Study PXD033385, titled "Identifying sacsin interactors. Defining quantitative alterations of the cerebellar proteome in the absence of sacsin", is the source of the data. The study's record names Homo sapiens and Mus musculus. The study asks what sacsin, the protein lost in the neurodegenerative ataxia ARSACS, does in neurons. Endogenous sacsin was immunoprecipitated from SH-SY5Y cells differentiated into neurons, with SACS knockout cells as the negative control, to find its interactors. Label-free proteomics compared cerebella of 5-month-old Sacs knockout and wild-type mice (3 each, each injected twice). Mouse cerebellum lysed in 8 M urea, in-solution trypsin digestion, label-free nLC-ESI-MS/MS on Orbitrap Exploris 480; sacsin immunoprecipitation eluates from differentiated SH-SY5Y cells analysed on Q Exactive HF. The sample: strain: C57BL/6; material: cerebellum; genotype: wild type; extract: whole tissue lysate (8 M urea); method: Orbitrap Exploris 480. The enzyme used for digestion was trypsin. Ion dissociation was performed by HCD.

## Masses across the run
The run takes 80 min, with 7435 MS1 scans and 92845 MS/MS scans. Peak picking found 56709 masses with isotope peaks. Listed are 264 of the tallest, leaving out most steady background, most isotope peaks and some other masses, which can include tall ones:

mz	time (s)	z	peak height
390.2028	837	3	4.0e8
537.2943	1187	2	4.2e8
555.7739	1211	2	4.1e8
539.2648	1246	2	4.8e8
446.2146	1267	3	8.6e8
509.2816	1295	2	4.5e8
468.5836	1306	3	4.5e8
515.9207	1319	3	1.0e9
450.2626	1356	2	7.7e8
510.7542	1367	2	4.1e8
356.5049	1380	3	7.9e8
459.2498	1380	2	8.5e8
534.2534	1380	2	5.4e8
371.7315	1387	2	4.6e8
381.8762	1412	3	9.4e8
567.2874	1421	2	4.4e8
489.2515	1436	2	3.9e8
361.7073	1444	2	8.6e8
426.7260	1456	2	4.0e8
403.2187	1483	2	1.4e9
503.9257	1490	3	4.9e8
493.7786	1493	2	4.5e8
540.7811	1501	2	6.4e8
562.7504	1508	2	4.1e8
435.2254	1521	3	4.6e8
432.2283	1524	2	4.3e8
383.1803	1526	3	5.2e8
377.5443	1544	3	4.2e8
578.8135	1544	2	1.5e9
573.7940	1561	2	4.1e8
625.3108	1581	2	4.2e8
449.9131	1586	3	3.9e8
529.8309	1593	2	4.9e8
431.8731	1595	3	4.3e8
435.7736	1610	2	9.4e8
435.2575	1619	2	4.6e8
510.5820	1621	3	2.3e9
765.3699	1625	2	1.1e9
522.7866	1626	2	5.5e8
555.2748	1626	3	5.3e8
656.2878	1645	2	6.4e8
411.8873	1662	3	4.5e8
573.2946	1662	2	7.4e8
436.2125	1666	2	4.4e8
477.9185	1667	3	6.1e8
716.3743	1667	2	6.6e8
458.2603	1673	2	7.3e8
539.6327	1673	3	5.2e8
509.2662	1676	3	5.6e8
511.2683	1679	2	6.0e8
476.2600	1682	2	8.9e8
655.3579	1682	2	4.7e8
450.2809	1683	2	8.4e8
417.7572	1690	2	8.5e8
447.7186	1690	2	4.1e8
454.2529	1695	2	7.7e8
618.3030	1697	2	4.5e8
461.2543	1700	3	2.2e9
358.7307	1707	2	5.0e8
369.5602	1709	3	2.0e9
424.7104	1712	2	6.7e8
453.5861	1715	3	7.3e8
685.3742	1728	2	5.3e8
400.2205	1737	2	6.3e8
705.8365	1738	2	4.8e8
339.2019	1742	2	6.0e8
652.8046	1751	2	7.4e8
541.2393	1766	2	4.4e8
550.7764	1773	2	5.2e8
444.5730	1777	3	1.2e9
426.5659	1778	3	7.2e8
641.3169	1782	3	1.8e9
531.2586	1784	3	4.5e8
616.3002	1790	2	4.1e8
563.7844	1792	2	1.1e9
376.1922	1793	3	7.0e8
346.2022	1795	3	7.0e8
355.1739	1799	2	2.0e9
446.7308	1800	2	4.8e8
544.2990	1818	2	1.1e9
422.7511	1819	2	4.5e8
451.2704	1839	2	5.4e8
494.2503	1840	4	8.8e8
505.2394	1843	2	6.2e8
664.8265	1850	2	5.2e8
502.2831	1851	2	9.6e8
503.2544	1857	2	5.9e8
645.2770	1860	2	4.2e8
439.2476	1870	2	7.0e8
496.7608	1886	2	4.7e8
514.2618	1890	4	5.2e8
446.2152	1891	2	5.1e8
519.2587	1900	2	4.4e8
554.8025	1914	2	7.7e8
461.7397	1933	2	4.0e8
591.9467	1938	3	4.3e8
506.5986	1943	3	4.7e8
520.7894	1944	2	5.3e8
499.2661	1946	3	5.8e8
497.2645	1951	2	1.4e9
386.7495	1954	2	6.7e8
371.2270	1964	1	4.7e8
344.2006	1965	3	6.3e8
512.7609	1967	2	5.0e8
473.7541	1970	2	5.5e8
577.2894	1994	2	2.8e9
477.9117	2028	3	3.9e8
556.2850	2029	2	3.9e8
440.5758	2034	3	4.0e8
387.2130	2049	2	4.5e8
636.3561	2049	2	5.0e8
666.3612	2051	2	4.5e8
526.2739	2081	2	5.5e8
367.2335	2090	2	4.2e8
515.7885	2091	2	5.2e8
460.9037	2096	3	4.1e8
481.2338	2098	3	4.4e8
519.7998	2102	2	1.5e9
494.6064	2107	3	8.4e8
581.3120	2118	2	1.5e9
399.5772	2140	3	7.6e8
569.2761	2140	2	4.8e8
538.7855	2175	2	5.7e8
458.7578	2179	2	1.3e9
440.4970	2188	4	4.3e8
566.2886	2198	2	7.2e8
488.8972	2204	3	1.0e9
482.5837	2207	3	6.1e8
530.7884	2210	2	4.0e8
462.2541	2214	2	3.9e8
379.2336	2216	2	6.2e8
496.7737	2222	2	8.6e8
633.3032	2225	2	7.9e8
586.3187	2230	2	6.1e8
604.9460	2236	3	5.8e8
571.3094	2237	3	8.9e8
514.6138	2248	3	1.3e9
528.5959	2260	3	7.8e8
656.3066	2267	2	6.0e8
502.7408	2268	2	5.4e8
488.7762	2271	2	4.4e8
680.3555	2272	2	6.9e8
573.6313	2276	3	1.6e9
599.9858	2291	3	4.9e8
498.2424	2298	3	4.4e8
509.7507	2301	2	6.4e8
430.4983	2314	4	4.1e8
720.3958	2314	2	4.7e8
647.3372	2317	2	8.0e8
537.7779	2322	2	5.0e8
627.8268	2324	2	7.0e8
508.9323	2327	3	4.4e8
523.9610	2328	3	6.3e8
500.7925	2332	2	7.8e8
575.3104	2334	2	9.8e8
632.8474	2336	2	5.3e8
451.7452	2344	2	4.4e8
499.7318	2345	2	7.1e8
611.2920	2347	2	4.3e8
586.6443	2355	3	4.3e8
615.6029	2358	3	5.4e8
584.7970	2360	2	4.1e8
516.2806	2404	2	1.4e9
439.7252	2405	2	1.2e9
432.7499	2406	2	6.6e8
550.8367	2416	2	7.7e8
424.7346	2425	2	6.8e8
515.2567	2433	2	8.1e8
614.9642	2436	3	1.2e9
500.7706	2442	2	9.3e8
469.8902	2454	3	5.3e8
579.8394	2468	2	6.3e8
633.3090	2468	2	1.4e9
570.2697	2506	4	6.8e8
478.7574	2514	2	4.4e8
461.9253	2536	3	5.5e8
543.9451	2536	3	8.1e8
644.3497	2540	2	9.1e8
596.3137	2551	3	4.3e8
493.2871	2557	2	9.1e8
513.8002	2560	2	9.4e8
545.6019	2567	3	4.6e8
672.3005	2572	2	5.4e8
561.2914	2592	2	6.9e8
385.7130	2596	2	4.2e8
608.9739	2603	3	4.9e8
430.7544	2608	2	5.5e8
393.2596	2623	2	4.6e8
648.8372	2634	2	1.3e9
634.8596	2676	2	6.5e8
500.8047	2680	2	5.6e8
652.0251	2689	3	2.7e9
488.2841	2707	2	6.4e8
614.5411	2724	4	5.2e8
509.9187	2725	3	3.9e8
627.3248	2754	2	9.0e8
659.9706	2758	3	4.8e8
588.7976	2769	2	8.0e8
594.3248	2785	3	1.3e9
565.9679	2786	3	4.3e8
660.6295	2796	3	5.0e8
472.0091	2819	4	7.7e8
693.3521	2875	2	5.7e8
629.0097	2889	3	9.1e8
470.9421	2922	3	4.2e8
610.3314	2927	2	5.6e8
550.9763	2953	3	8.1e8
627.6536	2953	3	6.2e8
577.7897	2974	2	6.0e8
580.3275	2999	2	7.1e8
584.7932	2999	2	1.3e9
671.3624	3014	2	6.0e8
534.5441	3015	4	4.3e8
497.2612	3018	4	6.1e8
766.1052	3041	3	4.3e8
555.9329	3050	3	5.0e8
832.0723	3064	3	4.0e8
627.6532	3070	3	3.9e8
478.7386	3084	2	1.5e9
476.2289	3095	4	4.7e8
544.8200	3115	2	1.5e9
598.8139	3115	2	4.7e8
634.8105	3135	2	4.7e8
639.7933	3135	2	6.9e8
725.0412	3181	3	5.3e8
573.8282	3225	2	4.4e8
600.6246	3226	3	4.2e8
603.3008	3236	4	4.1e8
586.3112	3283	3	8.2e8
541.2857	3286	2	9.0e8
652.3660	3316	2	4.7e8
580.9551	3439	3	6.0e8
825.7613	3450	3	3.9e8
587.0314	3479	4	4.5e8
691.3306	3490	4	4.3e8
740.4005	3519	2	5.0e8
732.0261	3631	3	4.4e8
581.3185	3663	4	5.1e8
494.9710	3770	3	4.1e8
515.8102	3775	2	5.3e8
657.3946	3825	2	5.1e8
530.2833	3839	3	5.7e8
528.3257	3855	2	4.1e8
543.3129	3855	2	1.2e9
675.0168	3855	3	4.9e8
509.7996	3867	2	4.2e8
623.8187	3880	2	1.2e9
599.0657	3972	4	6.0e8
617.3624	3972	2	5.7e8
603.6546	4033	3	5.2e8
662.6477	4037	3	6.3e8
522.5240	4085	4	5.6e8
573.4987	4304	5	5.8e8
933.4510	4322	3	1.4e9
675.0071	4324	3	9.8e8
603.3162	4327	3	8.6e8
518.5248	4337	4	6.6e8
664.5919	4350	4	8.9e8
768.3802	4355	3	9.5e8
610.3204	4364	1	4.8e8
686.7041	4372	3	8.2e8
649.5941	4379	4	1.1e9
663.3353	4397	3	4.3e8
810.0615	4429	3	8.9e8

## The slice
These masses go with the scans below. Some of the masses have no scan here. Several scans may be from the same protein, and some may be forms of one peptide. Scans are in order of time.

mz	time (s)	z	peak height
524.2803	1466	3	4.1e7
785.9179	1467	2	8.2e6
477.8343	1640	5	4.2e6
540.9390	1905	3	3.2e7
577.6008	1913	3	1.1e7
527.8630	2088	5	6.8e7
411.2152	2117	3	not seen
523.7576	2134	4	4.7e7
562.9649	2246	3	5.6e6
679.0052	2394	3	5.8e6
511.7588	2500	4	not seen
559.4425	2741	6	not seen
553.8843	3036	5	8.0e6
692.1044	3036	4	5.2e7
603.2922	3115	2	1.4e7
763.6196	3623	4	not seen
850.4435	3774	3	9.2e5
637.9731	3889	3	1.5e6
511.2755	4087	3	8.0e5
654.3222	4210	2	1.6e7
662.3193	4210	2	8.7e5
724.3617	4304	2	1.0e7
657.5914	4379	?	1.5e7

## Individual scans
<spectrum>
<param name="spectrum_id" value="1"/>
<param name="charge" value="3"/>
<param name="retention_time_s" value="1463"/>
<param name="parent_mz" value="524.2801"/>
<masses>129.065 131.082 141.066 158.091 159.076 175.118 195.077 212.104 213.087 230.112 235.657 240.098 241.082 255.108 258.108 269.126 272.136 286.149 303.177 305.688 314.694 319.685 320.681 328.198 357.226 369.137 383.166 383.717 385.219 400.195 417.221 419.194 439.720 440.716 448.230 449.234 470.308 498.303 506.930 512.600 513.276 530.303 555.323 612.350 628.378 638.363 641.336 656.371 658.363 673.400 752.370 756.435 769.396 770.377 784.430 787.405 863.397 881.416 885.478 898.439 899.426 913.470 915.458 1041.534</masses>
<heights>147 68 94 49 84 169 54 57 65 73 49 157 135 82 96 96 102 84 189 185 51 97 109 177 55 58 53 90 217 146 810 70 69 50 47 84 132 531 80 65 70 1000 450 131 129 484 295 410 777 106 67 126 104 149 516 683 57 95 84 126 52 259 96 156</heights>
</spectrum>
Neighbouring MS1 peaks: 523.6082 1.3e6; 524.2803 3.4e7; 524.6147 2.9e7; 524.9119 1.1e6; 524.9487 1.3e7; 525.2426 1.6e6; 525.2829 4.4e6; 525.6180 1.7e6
What each peak is: 131.082 int. GT-CO, 141.066 int. GT-H2O, 158.091 y1-NH3, 159.076 int. GT, 175.118 y1, 212.104 int. TQ-H2O, 230.112 int. TQ, 240.098 int. QE-H2O, 255.108 b2-NH3, 258.108 int. QE, 272.136 b2, 286.149 y2-NH3, 303.177 y2, 319.685 b6-H2O++, 357.226 a3, 383.717 b7-H2O++, 385.219 b3, 400.195 y3-NH3, 417.221 y3, 448.230 b8-H2O++, 449.234 y7-H2O++, 470.308 a4, 498.303 b4, 513.276 y4-NH3, 530.303 y4, 555.323 b5, 628.378 a6, 638.363 b6-H2O, 641.336 y5-NH3, 656.371 b6, 658.363 y5, 756.435 a7, 769.396 y6-H2O, 770.377 y6-NH3, 784.430 b7, 787.405 y6, 885.478 a8, 898.439 y7-NH3, 913.470 b8, 915.458 y7, 1041.534 b9
Plausible peptides:
* DRIIGTQEQLNQR | 99%

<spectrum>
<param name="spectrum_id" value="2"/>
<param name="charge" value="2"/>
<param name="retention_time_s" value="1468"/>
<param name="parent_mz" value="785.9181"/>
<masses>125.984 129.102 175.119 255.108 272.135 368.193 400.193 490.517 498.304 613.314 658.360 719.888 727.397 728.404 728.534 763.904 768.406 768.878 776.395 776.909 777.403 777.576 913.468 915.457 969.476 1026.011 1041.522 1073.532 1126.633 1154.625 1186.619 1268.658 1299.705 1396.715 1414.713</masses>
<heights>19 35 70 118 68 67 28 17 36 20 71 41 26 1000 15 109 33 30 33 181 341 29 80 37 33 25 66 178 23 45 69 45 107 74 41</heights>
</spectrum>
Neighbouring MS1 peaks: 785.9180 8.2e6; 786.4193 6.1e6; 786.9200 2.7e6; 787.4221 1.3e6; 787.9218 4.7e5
The same neutral mass as scan 1, in a different charge state and at about the same time. Shared peaks include that scan's b2, b4, b8, b9, y1, y5 and y7.
What each peak is: 175.119 y1, 255.108 b2-NH3, 272.135 b2, 368.193 b3-NH3, 400.193 y3-NH3, 498.304 b4, 658.360 y5, 719.888 y12-NH3++, 728.404 y12++, 776.909 precursor-H2O++, 777.403 precursor-NH3++, 913.468 b8, 915.457 y7, 1041.522 b9, 1073.532 y9, 1154.625 b10, 1186.619 y10, 1268.658 b11, 1299.705 y11, 1396.715 b12
Plausible peptides:
* DRIIGTQEQLNQR | 99%

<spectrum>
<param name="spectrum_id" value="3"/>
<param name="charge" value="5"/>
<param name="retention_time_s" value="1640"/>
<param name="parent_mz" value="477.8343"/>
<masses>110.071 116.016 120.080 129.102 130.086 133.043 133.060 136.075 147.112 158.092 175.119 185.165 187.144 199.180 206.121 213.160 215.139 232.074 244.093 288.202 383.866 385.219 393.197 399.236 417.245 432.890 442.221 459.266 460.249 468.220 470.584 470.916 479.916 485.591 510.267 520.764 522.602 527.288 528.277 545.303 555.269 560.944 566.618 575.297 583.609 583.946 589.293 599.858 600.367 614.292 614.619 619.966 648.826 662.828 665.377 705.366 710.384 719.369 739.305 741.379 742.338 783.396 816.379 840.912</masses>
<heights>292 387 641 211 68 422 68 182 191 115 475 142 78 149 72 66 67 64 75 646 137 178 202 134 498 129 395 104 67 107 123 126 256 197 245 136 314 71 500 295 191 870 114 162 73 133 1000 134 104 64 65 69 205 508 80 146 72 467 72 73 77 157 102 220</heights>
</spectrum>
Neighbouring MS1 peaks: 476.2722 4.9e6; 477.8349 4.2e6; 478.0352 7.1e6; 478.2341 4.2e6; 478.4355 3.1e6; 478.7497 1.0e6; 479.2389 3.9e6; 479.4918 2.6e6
What each peak is: 110.071 immonium H, 120.080 immonium F, 133.043 immonium C(cam), 158.092 y1-NH3, 175.119 y1, 244.093 int. QD, 288.202 y2, 385.219 b3, 393.197 b9+++, 399.236 y3-H2O, 417.245 y3, 442.221 b10+++, 479.916 b11+++, 520.764 b8++, 522.602 b12+++, 527.288 y4-H2O, 528.277 y4-NH3, 545.303 y4, 560.944 b13+++, 589.293 b9++, 614.292 b14+++, 662.828 b10++, 719.369 b11++, 783.396 b12++, 840.912 b13++
Plausible peptides:
* LRDNREQQHFLQDC(cam)QELR | 99%

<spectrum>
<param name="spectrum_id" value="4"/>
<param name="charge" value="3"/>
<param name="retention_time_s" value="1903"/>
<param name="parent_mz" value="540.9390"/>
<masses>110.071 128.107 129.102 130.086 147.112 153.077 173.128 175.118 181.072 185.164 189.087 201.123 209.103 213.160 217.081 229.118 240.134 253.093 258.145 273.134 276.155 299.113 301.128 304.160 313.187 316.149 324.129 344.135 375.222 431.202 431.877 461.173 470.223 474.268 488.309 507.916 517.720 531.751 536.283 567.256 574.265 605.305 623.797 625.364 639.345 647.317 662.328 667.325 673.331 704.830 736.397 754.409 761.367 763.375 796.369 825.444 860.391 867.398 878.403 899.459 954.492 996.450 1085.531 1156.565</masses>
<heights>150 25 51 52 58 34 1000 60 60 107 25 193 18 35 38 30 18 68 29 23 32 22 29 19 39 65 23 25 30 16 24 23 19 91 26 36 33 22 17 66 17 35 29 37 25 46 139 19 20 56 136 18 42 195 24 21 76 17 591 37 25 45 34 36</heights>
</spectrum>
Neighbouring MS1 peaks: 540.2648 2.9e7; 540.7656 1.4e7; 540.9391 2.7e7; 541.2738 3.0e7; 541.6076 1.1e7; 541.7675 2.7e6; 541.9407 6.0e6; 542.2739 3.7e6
What each peak is: 110.071 immonium H, 129.102 y1-H2O, 130.086 y1-NH3, 147.112 y1, 185.164 a2, 213.160 b2, 258.145 y2-H2O, 276.155 y2, 313.187 y5++, 324.129 int. DHA, 375.222 y3, 431.877 y11+++, 461.173 int. MEAE, 470.223 y12+++, 488.309 y4, 507.916 y13+++, 536.283 b5, 567.256 b10++, 623.797 b11++, 625.364 y5, 647.317 y11++, 667.325 b6, 673.331 b12++, 704.830 y12++, 736.397 y6-H2O, 754.409 y6, 761.367 y13++, 796.369 b7, 825.444 y7, 867.398 b8, 954.492 y8, 996.450 b9, 1085.531 y9, 1156.565 y10
Plausible peptides:
* VLDHAMEAEHLVEK | 99%

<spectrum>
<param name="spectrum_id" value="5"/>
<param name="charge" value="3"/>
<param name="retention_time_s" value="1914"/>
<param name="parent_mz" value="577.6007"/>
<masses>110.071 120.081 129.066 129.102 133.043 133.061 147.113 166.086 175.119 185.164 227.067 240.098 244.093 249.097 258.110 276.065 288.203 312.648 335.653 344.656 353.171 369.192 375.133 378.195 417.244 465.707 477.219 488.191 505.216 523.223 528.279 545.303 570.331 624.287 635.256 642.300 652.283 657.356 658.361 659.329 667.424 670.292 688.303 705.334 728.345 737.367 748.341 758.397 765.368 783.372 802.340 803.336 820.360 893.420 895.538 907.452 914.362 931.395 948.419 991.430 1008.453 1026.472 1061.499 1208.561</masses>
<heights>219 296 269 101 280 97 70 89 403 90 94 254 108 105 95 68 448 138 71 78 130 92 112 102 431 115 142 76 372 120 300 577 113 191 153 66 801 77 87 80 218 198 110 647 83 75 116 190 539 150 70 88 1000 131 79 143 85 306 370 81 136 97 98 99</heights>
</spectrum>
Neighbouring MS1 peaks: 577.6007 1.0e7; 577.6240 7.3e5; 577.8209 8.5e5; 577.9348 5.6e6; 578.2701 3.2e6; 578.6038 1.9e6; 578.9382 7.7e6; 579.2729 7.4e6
Relative to scan 3, this peptide measures about 654.35 Da lighter. Shared peaks include scan 3's y1, y2, y3 and y4. Moved by the same mass, divided by the ion's charge: scan 3's b10++ to 335.653 (b5++ here).
What each peak is: 110.071 immonium H, 120.081 immonium F, 133.043 immonium C(cam), 175.119 y1, 240.098 b2-H2O, 244.093 int. QD, 258.110 b2, 276.065 int. DC(cam), 288.203 y2, 335.653 b5++, 344.656 y5-NH3++, 353.171 y5++, 417.244 y3, 465.707 y7-H2O++, 505.216 b4-H2O, 523.223 b4, 528.279 y4-NH3, 545.303 y4, 642.300 a5, 652.283 b5-H2O, 670.292 b5, 688.303 y5-NH3, 705.334 y5, 728.345 y11-H2O++, 765.368 b6-H2O, 783.372 b6, 803.336 y6-NH3, 820.360 y6, 893.420 b7-H2O, 931.395 y7-NH3, 948.419 y7, 1008.453 b8-H2O, 1026.472 b8, 1061.499 y8, 1208.561 y9
Plausible peptides:
* EQQHFLQDC(cam)QELR | 99%

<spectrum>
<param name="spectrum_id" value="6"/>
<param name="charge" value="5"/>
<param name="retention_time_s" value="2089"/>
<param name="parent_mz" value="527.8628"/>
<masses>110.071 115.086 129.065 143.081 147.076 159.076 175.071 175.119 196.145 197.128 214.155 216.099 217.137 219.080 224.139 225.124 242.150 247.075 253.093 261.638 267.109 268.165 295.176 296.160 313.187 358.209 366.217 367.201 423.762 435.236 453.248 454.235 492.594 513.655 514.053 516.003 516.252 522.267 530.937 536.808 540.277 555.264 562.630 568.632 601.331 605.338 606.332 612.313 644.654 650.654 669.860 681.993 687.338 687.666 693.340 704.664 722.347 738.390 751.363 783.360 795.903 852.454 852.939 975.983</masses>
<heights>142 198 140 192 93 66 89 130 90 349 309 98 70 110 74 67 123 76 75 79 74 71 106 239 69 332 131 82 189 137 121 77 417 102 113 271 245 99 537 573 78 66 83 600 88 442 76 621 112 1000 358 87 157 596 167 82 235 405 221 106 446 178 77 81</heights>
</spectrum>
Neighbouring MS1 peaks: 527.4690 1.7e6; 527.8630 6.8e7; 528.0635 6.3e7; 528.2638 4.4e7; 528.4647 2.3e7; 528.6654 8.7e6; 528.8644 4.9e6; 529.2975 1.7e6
What each peak is: 110.071 immonium H, 115.086 int. AA-CO, 143.081 int. AA, 147.076 int. SS-CO, 159.076 int. AS, 175.071 int. SS, 175.119 y1, 214.155 a2, 216.099 int. SQ, 219.080 int. DM-CO, 224.139 b2-H2O, 225.124 b2-NH3, 242.150 b2, 247.075 int. DM, 253.093 int. DH, 267.109 int. HE, 295.176 b3-H2O, 296.160 b3-NH3, 313.187 b3, 358.209 y9+++, 366.217 b4-H2O, 367.201 b4-NH3, 423.762 y7++, 453.248 b5-H2O, 492.594 y12+++, 530.937 y13+++, 536.808 y9++, 540.277 b6-H2O, 568.632 y14+++, 605.338 y10++, 612.313 y15+++, 650.654 y16+++, 669.860 y11++, 693.340 y17+++, 722.347 y18+++, 738.390 y12++, 751.363 y19+++, 795.903 y13++
Plausible peptides:
* QLAASSQDMIDHEHPESTRLTIR | 99%

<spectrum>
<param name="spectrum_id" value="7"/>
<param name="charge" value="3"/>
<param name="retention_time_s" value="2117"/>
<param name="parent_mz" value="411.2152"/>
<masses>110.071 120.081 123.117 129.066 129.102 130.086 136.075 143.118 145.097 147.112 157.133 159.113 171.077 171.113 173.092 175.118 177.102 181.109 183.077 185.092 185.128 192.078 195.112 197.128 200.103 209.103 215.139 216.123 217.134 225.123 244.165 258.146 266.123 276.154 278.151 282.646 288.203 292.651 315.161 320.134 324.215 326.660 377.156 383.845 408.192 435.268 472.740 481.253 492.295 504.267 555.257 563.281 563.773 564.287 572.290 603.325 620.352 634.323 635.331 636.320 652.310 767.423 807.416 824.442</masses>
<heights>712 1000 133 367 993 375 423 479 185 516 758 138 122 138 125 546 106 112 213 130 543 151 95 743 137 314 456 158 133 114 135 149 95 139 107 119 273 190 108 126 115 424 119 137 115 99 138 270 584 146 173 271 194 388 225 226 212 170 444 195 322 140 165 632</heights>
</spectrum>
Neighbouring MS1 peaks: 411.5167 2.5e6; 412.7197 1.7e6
What each peak is: 110.071 immonium H, 120.081 immonium F, 175.118 y1, 183.077 b2-NH3, 200.103 b2, 266.123 int. AHG, 288.203 y2, 408.192 b4, 435.268 y3, 472.740 y8-NH3++, 481.253 y8++, 492.295 y4, 572.290 y10-NH3++, 603.325 y5-NH3, 620.352 y5, 767.423 y6, 807.416 y7-NH3, 824.442 y7
Plausible peptides:
* AQAHGFQGFLR | 99%

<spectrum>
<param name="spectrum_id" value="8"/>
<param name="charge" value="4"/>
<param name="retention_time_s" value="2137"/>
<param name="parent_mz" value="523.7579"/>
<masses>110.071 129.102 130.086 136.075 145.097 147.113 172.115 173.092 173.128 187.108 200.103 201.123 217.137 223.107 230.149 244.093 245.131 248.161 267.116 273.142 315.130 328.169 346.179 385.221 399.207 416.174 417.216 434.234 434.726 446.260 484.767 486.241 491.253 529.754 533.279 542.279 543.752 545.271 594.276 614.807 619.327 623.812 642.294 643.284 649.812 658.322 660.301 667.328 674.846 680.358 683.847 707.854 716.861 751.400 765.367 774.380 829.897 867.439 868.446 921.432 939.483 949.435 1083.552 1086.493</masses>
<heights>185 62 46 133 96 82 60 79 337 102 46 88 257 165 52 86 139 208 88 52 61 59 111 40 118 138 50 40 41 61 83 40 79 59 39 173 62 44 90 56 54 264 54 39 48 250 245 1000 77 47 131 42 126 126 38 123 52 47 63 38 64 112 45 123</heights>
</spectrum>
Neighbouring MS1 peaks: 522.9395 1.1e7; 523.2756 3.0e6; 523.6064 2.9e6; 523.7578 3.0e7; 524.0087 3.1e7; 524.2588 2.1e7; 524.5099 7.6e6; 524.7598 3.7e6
What each peak is: 110.071 immonium H, 129.102 y1-H2O, 130.086 y1-NH3, 136.075 immonium Y, 145.097 int. TA-CO, 147.113 y1, 173.092 int. TA, 187.108 int. VS, 200.103 int. AQ, 217.137 a2, 230.149 y2-H2O, 244.093 int. QD, 245.131 b2, 248.161 y2, 315.130 int. AQD, 328.169 b3-H2O, 346.179 b3, 385.221 y3, 399.207 b4-H2O, 416.174 int. TAQD, 417.216 b4, 484.767 y8++, 533.279 y9-H2O++, 542.279 y9++, 545.271 b5, 614.807 y10-H2O++, 623.812 y10++, 642.294 b6-H2O, 658.322 y11-H2O++, 660.301 b6, 667.328 y11++, 707.854 y12-H2O++, 716.861 y12++, 765.367 y13-H2O++, 774.380 y13++, 829.897 y14-NH3++, 1083.552 y9
Plausible peptides:
* MLTAQDVSYDEARNLHTK | 99%

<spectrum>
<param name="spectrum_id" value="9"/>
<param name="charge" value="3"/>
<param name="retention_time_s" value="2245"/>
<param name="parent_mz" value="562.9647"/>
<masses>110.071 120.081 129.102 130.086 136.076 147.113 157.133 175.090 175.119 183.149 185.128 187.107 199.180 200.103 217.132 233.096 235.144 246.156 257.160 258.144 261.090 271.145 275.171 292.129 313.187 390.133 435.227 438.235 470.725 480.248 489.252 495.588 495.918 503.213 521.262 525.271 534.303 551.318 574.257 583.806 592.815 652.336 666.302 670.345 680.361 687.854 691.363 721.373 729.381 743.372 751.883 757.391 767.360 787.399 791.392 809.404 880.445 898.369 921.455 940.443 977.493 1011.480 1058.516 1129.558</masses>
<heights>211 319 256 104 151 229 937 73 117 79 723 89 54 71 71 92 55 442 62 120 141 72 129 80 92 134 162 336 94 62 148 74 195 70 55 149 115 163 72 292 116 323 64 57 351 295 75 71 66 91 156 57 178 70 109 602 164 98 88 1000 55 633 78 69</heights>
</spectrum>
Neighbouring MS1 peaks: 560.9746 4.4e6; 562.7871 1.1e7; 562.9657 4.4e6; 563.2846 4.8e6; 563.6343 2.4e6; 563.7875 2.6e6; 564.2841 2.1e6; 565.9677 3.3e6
What each peak is: 110.071 immonium H, 120.081 immonium F, 157.133 a2, 175.119 y1, 185.128 b2, 246.156 y2, 313.187 b3, 525.271 y14+++, 583.806 y10++, 652.336 y11++, 687.854 y12++, 721.373 b13++, 743.372 y13-NH3++, 751.883 y13++, 787.399 y14++
Plausible peptides:
* LAQAHGFQGFLRDAR | 99%

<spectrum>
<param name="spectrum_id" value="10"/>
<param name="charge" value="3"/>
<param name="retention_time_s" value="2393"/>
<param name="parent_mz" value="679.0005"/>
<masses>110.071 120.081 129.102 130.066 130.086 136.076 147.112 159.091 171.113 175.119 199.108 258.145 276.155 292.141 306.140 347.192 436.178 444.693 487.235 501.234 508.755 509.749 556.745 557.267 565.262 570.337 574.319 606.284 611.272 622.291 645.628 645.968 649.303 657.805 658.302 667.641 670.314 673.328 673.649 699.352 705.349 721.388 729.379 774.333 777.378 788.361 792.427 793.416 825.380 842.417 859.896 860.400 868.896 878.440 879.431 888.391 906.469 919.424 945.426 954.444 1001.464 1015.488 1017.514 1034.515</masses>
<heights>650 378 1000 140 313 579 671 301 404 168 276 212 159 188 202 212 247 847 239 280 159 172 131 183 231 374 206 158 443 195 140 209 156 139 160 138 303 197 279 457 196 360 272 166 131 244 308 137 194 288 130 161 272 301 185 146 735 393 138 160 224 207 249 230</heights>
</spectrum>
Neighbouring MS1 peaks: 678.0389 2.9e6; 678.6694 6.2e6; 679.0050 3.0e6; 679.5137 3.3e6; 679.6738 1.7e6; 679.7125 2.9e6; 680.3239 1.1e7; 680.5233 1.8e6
What each peak is: 110.071 immonium H, 120.081 immonium F, 129.102 y1-H2O, 130.066 y2-NH3++, 130.086 y1-NH3, 136.076 immonium Y, 147.112 y1, 258.145 y2-H2O, 276.155 y2, 306.140 b5++, 347.192 y3, 436.178 b7-NH3++, 444.693 b7++, 501.234 b8++, 508.755 y9-H2O++, 556.745 b9-NH3++, 565.262 b9++, 574.319 y5, 611.272 b5, 622.291 b10++, 657.805 b11++, 658.302 b11++ isotope, 673.328 precursor-NH3+++, 721.388 y6, 774.333 b6, 788.361 b13++, 792.427 y7, 906.469 y8, 945.426 y16-NH3++, 1001.464 b8, 1034.515 y9
Plausible peptides:
* KC(cam)NAHYNLQNAFNLAEK | 99%

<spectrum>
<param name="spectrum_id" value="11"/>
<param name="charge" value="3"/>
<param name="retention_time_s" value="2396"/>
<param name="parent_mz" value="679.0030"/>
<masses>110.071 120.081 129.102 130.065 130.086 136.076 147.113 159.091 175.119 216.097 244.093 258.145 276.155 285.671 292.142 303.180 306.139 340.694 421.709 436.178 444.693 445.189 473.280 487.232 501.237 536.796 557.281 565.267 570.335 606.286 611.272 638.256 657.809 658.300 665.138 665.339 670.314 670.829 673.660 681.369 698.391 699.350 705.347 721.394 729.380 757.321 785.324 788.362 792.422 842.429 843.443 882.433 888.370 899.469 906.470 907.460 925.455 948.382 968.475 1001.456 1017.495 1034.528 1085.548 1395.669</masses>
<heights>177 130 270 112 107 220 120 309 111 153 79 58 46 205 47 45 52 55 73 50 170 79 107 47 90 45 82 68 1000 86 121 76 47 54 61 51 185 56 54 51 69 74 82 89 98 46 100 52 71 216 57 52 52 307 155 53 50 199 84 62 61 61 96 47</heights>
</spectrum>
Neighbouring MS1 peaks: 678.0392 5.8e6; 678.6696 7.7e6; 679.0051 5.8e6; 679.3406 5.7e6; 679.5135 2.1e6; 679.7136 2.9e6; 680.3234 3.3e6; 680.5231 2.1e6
Same precursor as scan 10 and at about the same time. Recurring here: that scan's b11++, b13++, y1, y2, y6, y7, y8 and y9.
What each peak is: 110.071 immonium H, 120.081 immonium F, 129.102 y1-H2O, 130.086 y1-NH3, 136.076 immonium Y, 147.113 y1, 258.145 y2-H2O, 276.155 y2, 306.139 b5++, 436.178 b7-NH3++, 444.693 b7++, 501.237 b8++, 565.267 b9++, 611.272 b5, 657.809 b11++, 721.394 y6, 757.321 b6-NH3, 788.362 b13++, 792.422 y7, 888.370 b7, 906.470 y8, 1001.456 b8, 1017.495 y9-NH3, 1034.528 y9
Plausible peptides:
* KC(cam)NAHYNLQNAFNLAEK | 90%

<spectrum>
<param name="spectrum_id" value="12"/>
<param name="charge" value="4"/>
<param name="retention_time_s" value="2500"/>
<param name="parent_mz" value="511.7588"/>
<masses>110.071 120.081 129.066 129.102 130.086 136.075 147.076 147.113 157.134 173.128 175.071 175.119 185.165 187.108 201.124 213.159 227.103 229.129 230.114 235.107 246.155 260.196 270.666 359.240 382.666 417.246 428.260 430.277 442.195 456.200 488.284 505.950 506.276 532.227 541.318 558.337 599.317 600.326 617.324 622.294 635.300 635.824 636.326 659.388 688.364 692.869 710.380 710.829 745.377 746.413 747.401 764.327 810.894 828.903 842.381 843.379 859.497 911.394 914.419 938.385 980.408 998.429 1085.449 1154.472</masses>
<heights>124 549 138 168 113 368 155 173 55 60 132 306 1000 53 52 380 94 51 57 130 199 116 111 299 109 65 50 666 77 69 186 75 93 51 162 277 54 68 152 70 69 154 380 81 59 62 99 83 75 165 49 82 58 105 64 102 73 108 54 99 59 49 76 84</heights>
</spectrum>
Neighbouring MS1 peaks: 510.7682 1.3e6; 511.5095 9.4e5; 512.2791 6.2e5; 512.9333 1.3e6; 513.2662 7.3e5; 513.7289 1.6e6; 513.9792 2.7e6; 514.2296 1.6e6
What each peak is: 110.071 immonium H, 120.081 immonium F, 147.076 int. SS-CO, 175.071 int. SS, 175.119 y1, 185.165 a2, 187.108 int. VS, 213.159 b2, 227.103 int. PE, 229.129 y2-NH3, 230.114 int. TQ, 235.107 int. FS, 246.155 y2, 359.240 y3, 430.277 y4, 558.337 y5, 659.388 y6, 746.413 y7, 828.903 y15++
Plausible peptides:
* LVSSPEVGHDEFSTQALAR isolated at M+1 | 99%

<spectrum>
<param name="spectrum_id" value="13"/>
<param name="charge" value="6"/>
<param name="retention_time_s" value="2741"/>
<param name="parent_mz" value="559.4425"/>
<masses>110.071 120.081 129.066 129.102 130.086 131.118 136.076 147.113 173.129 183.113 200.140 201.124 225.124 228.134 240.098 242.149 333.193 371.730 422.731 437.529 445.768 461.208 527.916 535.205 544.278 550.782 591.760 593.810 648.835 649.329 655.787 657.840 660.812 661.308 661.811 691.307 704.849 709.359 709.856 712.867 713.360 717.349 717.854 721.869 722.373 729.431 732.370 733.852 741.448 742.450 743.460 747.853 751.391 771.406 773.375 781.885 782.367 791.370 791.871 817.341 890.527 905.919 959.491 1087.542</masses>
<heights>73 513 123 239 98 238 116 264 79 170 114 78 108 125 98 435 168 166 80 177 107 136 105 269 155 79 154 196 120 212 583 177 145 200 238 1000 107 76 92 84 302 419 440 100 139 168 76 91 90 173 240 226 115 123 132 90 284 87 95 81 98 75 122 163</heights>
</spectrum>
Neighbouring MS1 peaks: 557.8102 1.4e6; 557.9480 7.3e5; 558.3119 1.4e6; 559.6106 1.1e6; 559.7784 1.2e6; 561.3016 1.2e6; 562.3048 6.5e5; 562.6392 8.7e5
What each peak is: 110.071 immonium H, 129.102 y1-H2O, 130.086 y1-NH3, 136.076 immonium Y, 147.113 y1, 173.129 int. LS-CO, 183.113 int. LS-H2O, 200.140 int. QV-CO, 201.124 int. LS, 228.134 int. QV, 242.149 int. IQ, 422.731 y7++, 437.529 b10+++, 461.208 b11+++, 527.916 b13+++, 544.278 y9++, 591.760 b9++, 593.810 y10++, 648.835 y11-H2O++, 649.329 y11-NH3++, 655.787 b10++, 657.840 y11++, 691.307 b11++, 712.867 y12-H2O++, 713.360 y12-NH3++, 721.869 y12++, 722.373 y12++ isotope, 729.431 y6, 747.853 b12++, 771.406 y13++, 782.367 b13-H2O++, 791.370 b13++, 791.871 b13++ isotope, 817.341 b6, 905.919 b15++, 959.491 y8, 1087.542 y9
Plausible peptides:
* RHC(cam)AYEHDIQALSTQVQQVQDDGQRLQK | 99%

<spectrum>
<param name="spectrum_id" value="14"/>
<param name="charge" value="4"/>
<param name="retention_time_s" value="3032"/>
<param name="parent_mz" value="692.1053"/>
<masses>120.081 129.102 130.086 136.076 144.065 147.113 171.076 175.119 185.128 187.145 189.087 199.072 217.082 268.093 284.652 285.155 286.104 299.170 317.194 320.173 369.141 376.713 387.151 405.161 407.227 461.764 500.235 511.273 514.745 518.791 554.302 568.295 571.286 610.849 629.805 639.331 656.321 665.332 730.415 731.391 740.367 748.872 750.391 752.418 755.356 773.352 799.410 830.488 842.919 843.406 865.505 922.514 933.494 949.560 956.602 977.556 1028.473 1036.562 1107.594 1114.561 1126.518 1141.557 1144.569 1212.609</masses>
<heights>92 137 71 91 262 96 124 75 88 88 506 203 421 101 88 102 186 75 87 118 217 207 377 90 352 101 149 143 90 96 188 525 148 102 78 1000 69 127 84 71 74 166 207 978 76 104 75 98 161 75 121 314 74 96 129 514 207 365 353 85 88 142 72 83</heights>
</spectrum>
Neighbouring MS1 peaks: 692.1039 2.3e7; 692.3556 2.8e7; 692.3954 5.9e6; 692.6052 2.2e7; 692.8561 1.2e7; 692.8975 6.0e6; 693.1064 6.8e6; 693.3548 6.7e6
What each peak is: 175.119 y1, 185.128 int. AL, 189.087 a2, 199.072 b2-H2O, 217.082 b2, 284.652 y6++, 285.155 int. NGL, 286.104 b3-H2O, 299.170 int. IGQ, 317.194 y3, 320.173 y7++, 376.713 y8++, 387.151 b4-H2O, 405.161 b4, 461.764 y10++, 500.235 b5-H2O, 511.273 y5, 518.791 y11++, 554.302 y12++, 568.295 y6, 610.849 y13++, 639.331 y7, 752.418 y8, 773.352 b15++, 865.505 y9, 922.514 y10, 1036.562 y11, 1107.594 y12
Plausible peptides:
* DTSTIGQERVDSANALANGLIAGGHAAR | 90%

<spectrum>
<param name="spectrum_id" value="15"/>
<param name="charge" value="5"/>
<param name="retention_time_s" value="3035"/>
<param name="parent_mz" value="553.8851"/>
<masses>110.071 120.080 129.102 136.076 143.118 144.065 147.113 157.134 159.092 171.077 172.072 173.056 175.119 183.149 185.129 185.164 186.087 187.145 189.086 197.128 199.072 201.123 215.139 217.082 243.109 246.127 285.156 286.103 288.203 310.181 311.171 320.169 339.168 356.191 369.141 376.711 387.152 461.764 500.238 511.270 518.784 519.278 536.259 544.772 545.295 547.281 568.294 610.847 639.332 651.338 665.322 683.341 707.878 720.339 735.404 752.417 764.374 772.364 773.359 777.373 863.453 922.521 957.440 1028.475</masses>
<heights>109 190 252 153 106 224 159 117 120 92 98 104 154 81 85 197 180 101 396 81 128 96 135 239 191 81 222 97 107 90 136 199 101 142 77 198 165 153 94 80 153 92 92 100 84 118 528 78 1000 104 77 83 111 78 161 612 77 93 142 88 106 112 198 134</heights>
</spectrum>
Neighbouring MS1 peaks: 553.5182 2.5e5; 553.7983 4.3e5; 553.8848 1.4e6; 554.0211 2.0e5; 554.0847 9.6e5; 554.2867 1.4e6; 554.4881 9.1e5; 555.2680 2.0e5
The same neutral mass as scan 14, at another charge and at about the same time. The peaks in common include that scan's y7, y7++, y8, y8++, y10, y10++, y11++ and y13++.
What each peak is: 110.071 immonium H, 157.134 int. AL-CO, 172.072 int. NG, 175.119 y1, 185.129 int. AL, 186.087 int. GQ, 187.145 int. TI-CO, 189.086 a2, 197.128 int. TI-H2O, 199.072 b2-H2O, 215.139 int. TI, 217.082 b2, 243.109 int. ANG, 285.156 int. NGL, 286.103 b3-H2O, 320.169 y7++, 356.191 int. LANG, 376.711 y8++, 387.152 b4-H2O, 461.764 y10++, 500.238 b5-H2O, 511.270 y5, 518.784 y11++, 568.294 y6, 610.847 y13++, 639.332 y7, 752.417 y8, 773.359 b15++, 922.521 y10
Plausible peptides:
* DTSTIGQERVDSANALANGLIAGGHAAR | 90%

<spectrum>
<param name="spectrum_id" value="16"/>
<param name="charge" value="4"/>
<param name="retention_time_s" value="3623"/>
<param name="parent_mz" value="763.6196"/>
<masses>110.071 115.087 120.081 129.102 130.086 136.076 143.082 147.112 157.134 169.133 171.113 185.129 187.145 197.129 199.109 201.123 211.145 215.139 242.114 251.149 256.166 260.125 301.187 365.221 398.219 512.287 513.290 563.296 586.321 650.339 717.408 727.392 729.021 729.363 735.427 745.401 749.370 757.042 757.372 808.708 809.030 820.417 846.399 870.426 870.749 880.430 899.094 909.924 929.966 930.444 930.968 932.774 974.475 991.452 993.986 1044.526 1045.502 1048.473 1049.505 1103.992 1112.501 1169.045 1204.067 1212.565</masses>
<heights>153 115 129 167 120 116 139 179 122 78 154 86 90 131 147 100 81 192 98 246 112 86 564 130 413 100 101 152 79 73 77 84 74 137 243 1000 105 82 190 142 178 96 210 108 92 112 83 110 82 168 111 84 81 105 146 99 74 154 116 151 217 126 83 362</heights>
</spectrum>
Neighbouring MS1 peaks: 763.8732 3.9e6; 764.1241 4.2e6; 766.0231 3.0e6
What each peak is: 110.071 immonium H, 115.087 a2, 129.102 y1-H2O, 130.086 y1-NH3, 136.076 immonium Y, 143.082 b2, 147.112 y1, 242.114 int. TSA-H2O, 256.166 b3, 260.125 int. TSA, 563.296 y4, 749.370 y5, 808.708 y19+++, 820.417 y6, 846.399 y20+++, 899.094 y22+++, 909.924 y14++, 932.774 y23+++, 991.452 y15++, 1048.473 y16++, 1103.992 y17-NH3++, 1112.501 y17++, 1169.045 y18++, 1212.565 y19++
Plausible peptides:
* AALTSALSIQNYHLEC(cam)TETQAWMREK | 99%

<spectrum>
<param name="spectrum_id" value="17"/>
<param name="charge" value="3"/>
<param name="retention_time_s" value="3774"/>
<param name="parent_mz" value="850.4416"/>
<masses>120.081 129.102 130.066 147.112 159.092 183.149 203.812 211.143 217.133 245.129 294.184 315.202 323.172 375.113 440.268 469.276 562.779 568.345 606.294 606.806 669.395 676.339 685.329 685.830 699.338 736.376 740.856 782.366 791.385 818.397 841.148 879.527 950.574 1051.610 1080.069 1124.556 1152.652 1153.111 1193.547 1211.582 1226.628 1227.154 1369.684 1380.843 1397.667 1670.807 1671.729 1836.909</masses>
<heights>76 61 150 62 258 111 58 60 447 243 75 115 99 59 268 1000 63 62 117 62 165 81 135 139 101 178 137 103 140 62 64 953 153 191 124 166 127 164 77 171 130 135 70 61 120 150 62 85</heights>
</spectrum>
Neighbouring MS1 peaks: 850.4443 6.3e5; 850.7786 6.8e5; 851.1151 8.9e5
What each peak is: 120.081 immonium F, 129.102 y1-H2O, 147.112 y1, 159.092 immonium W, 183.149 int. PI-CO, 211.143 int. PI, 217.133 a2, 245.129 b2, 315.202 y3, 323.172 int. PGPA, 440.268 y9++, 469.276 y5, 562.779 b9++, 568.345 y6, 606.294 b10++, 669.395 y7, 699.338 b11++, 736.376 b6, 740.856 b12-H2O++, 791.385 b13-H2O++, 879.527 y9, 950.574 y10, 1051.610 y11, 1124.556 b9, 1152.652 y12, 1153.111 y21++, 1211.582 b10, 1226.628 y22++, 1397.667 b11, 1670.807 b14
Plausible peptides:
* PFFSTRPYQSWTTAPITVPGPAK | 99%

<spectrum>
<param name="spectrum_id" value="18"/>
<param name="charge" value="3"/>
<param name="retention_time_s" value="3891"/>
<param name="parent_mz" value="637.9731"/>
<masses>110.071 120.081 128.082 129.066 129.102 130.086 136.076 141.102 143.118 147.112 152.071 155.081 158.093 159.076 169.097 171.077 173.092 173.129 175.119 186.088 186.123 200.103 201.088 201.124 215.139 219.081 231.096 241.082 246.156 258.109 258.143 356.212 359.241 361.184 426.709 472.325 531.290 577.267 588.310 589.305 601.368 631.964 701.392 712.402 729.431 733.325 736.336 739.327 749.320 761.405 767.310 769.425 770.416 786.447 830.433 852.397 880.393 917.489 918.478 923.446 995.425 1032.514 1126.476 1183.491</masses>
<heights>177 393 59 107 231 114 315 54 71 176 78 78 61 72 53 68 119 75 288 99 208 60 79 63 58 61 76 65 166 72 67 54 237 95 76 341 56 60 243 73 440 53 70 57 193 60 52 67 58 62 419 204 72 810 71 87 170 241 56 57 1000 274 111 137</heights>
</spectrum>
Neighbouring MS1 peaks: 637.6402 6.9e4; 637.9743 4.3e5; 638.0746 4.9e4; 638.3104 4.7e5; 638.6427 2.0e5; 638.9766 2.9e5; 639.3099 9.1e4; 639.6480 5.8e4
What each peak is: 120.081 immonium F, 158.093 y1-NH3, 159.076 a2, 175.119 y1, 186.088 int. GQ, 246.156 y2, 258.109 int. QE, 356.212 y6-H2O++, 359.241 y3, 472.325 y4, 577.267 b5, 601.368 y5, 631.964 precursor-H2O+++, 712.402 y6-NH3, 729.431 y6, 767.310 b7, 769.425 y7-NH3, 786.447 y7, 880.393 b8, 917.489 y8, 995.425 b9, 1032.514 y9, 1126.476 b10, 1183.491 b11
Plausible peptides:
* ADRFSSCIDMGQELLAR | 99%

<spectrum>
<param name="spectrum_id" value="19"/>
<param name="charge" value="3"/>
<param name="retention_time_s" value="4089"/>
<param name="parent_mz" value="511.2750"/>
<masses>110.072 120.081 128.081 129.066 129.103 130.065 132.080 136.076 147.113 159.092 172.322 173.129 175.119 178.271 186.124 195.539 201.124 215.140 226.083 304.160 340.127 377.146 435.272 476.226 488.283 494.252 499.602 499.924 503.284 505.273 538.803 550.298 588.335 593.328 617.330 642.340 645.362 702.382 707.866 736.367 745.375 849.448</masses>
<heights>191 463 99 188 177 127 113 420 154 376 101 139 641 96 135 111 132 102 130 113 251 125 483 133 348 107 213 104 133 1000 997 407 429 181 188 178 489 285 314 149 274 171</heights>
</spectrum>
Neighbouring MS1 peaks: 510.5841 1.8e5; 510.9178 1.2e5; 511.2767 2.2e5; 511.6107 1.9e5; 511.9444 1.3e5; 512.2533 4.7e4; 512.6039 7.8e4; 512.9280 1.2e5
What each peak is: 120.081 immonium F, 159.092 immonium W, 175.119 y1, 226.083 b2-NH3, 340.127 b3-NH3, 435.272 y3, 503.284 y7++, 505.273 precursor-H2O+++, 538.803 y8++, 550.298 y4, 588.335 y9++, 645.362 y10++, 702.382 y11++
Plausible peptides:
* QNNVARLWDFLR | 99%

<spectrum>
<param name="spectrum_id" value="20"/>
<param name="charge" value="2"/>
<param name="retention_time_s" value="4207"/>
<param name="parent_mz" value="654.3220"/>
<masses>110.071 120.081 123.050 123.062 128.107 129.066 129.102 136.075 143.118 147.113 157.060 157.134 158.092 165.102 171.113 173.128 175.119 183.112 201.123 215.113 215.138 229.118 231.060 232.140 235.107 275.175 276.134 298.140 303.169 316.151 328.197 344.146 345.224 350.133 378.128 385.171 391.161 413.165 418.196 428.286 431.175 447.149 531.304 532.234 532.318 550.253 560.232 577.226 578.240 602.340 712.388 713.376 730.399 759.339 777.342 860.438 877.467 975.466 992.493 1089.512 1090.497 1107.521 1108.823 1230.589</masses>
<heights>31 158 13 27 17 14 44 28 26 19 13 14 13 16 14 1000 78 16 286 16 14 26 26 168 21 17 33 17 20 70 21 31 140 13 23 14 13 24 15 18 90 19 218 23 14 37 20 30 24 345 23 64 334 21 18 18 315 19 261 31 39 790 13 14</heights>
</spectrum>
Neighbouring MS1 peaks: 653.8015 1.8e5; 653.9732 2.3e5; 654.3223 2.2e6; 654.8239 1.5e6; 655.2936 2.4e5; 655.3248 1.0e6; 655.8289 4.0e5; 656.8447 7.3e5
What each peak is: 120.081 immonium F, 143.118 int. LG-CO, 158.092 y1-NH3, 171.113 int. LG, 173.128 a2, 175.119 y1, 183.112 b2-H2O, 201.123 b2, 215.113 y2-NH3, 229.118 int. LD, 231.060 int. DD, 232.140 y2, 276.134 int. FQ, 298.140 b3-H2O, 316.151 b3, 328.197 y3-NH3, 344.146 int. LDD, 345.224 y3, 378.128 int. DDF, 391.161 int. DFQ, 413.165 b4-H2O, 431.175 b4, 531.304 y4, 550.253 a5, 560.232 b5-H2O, 578.240 b5, 602.340 y5, 713.376 y6-NH3, 730.399 y6, 777.342 b7, 860.438 y7-NH3, 877.467 y7, 975.466 y8-NH3, 992.493 y8, 1089.512 y9-H2O, 1090.497 y9-NH3, 1107.521 y9
Plausible peptides:
* SLDDFQAWLGR | 99%

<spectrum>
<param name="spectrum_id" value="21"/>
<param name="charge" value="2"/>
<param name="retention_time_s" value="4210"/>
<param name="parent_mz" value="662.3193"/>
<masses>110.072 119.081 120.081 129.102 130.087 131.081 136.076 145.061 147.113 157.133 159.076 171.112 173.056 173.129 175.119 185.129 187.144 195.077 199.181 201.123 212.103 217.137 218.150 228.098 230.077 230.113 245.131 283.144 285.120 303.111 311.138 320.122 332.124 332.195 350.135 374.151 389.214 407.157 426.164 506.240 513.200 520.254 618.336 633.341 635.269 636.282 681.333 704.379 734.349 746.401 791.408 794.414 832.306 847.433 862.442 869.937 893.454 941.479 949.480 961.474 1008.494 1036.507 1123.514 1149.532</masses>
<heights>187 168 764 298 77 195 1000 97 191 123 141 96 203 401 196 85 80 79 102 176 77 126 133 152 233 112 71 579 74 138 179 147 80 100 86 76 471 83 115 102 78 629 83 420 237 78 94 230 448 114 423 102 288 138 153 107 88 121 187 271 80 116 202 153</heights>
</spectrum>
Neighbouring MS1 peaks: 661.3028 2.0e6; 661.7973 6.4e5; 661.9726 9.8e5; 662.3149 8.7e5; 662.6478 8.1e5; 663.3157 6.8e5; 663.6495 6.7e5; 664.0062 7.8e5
Against scan 20, the neutral mass is about 15.99 Da heavier. Shared peaks include that scan's b2 and y1. Shifted by that mass: that scan's y5 to 618.336, y6 to 746.401, y7 to 893.454, y8 to 1008.494, y9 to 1123.514.
What each peak is: 120.081 immonium F, 173.129 a2, 175.119 y1, 201.123 b2, 618.336 y5, 746.401 y6, 893.454 y7, 1008.494 y8, 1123.514 y9, 1149.532 b10
Plausible peptides:
* SLDDFQAW(ox)LGR | 70%

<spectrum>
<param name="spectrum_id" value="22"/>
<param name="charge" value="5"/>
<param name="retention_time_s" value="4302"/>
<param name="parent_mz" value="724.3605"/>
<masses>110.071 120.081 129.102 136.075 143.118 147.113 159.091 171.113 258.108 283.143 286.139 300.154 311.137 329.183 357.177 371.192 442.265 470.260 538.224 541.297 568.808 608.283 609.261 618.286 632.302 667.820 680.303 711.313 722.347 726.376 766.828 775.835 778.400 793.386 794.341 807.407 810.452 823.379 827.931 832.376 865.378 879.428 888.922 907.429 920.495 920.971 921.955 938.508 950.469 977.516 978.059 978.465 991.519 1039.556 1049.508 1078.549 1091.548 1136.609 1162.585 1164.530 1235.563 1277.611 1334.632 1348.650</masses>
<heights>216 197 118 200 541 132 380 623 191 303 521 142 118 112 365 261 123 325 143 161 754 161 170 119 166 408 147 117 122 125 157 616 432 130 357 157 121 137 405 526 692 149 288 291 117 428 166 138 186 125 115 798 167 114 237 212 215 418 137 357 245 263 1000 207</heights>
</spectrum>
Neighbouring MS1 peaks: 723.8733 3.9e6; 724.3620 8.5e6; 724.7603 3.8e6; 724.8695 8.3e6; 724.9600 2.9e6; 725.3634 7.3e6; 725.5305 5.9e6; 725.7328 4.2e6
What each peak is: 110.071 immonium H, 120.081 immonium F, 129.102 y1-H2O, 147.113 y1, 159.091 immonium W, 258.108 b2, 711.313 b11++, 766.828 b12-H2O++, 775.835 b12++, 778.400 y14++, 823.379 b13-H2O++, 827.931 y15++, 832.376 b13++, 888.922 b14++, 920.971 y16++, 977.516 y17++
Plausible peptides:
* EQHQFHRDVEDEILWVTERLPMASSLEHGK isolated at M+1 | 90%

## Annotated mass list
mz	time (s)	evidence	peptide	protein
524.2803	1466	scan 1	DRIIGTQEQLNQR	Sptbn2
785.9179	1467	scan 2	DRIIGTQEQLNQR	Sptbn2
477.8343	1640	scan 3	LRDNREQQHFLQDC(cam)QELR	Sptbn2
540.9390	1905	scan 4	VLDHAMEAEHLVEK	Sptbn2
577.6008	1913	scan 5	EQQHFLQDC(cam)QELR	Sptbn2
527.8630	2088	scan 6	QLAASSQDMIDHEHPESTRLTIR	Sptbn2
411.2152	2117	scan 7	AQAHGFQGFLR	Sptbn2
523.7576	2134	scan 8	MLTAQDVSYDEARNLHTK	Sptbn2
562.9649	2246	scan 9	LAQAHGFQGFLRDAR	Sptbn2
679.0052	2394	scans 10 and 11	KC(cam)NAHYNLQNAFNLAEK	Sptbn2
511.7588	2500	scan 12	LVSSPEVGHDEFSTQALAR isolated at M+1	Sptbn2
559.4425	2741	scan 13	RHC(cam)AYEHDIQALSTQVQQVQDDGQRLQK	Sptbn2
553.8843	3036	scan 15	DTSTIGQERVDSANALANGLIAGGHAAR	Sptbn2
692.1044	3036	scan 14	DTSTIGQERVDSANALANGLIAGGHAAR	Sptbn2
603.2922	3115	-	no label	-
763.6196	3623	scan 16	AALTSALSIQNYHLEC(cam)TETQAWMREK	Sptbn2
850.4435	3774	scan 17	PFFSTRPYQSWTTAPITVPGPAK	Ank3
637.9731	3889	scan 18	ADRFSSCIDMGQELLAR	Sptbn2
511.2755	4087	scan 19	QNNVARLWDFLR	Sptbn2
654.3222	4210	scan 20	SLDDFQAWLGR	Sptbn2
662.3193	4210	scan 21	SLDDFQAW(ox)LGR (uncertain)	Sptbn2, if the peptide is right
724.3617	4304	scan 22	EQHQFHRDVEDEILWVTERLPMASSLEHGK isolated at M+1	Sptbn2
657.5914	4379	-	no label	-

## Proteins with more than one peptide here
- Scans 1, 2, 3, 4, 5, 6, 7, 8, 9, 10, 11, 12, 13, 14, 15, 16, 18, 19, 20 and 22: 17 peptides of Spectrin beta chain (Sptbn2, Q68FG2). These scans cover residues 230-246, 296-309, 506-517, 769-787, 927-939, 952-977, 1073-1083, 1168-1182, 1274-1291, 1298-1315, 1489-1518, 1646-1668, 1742-1769, 1841-1868 and 1960-1976 of its 2388 residues. Scan 21 may belong here too.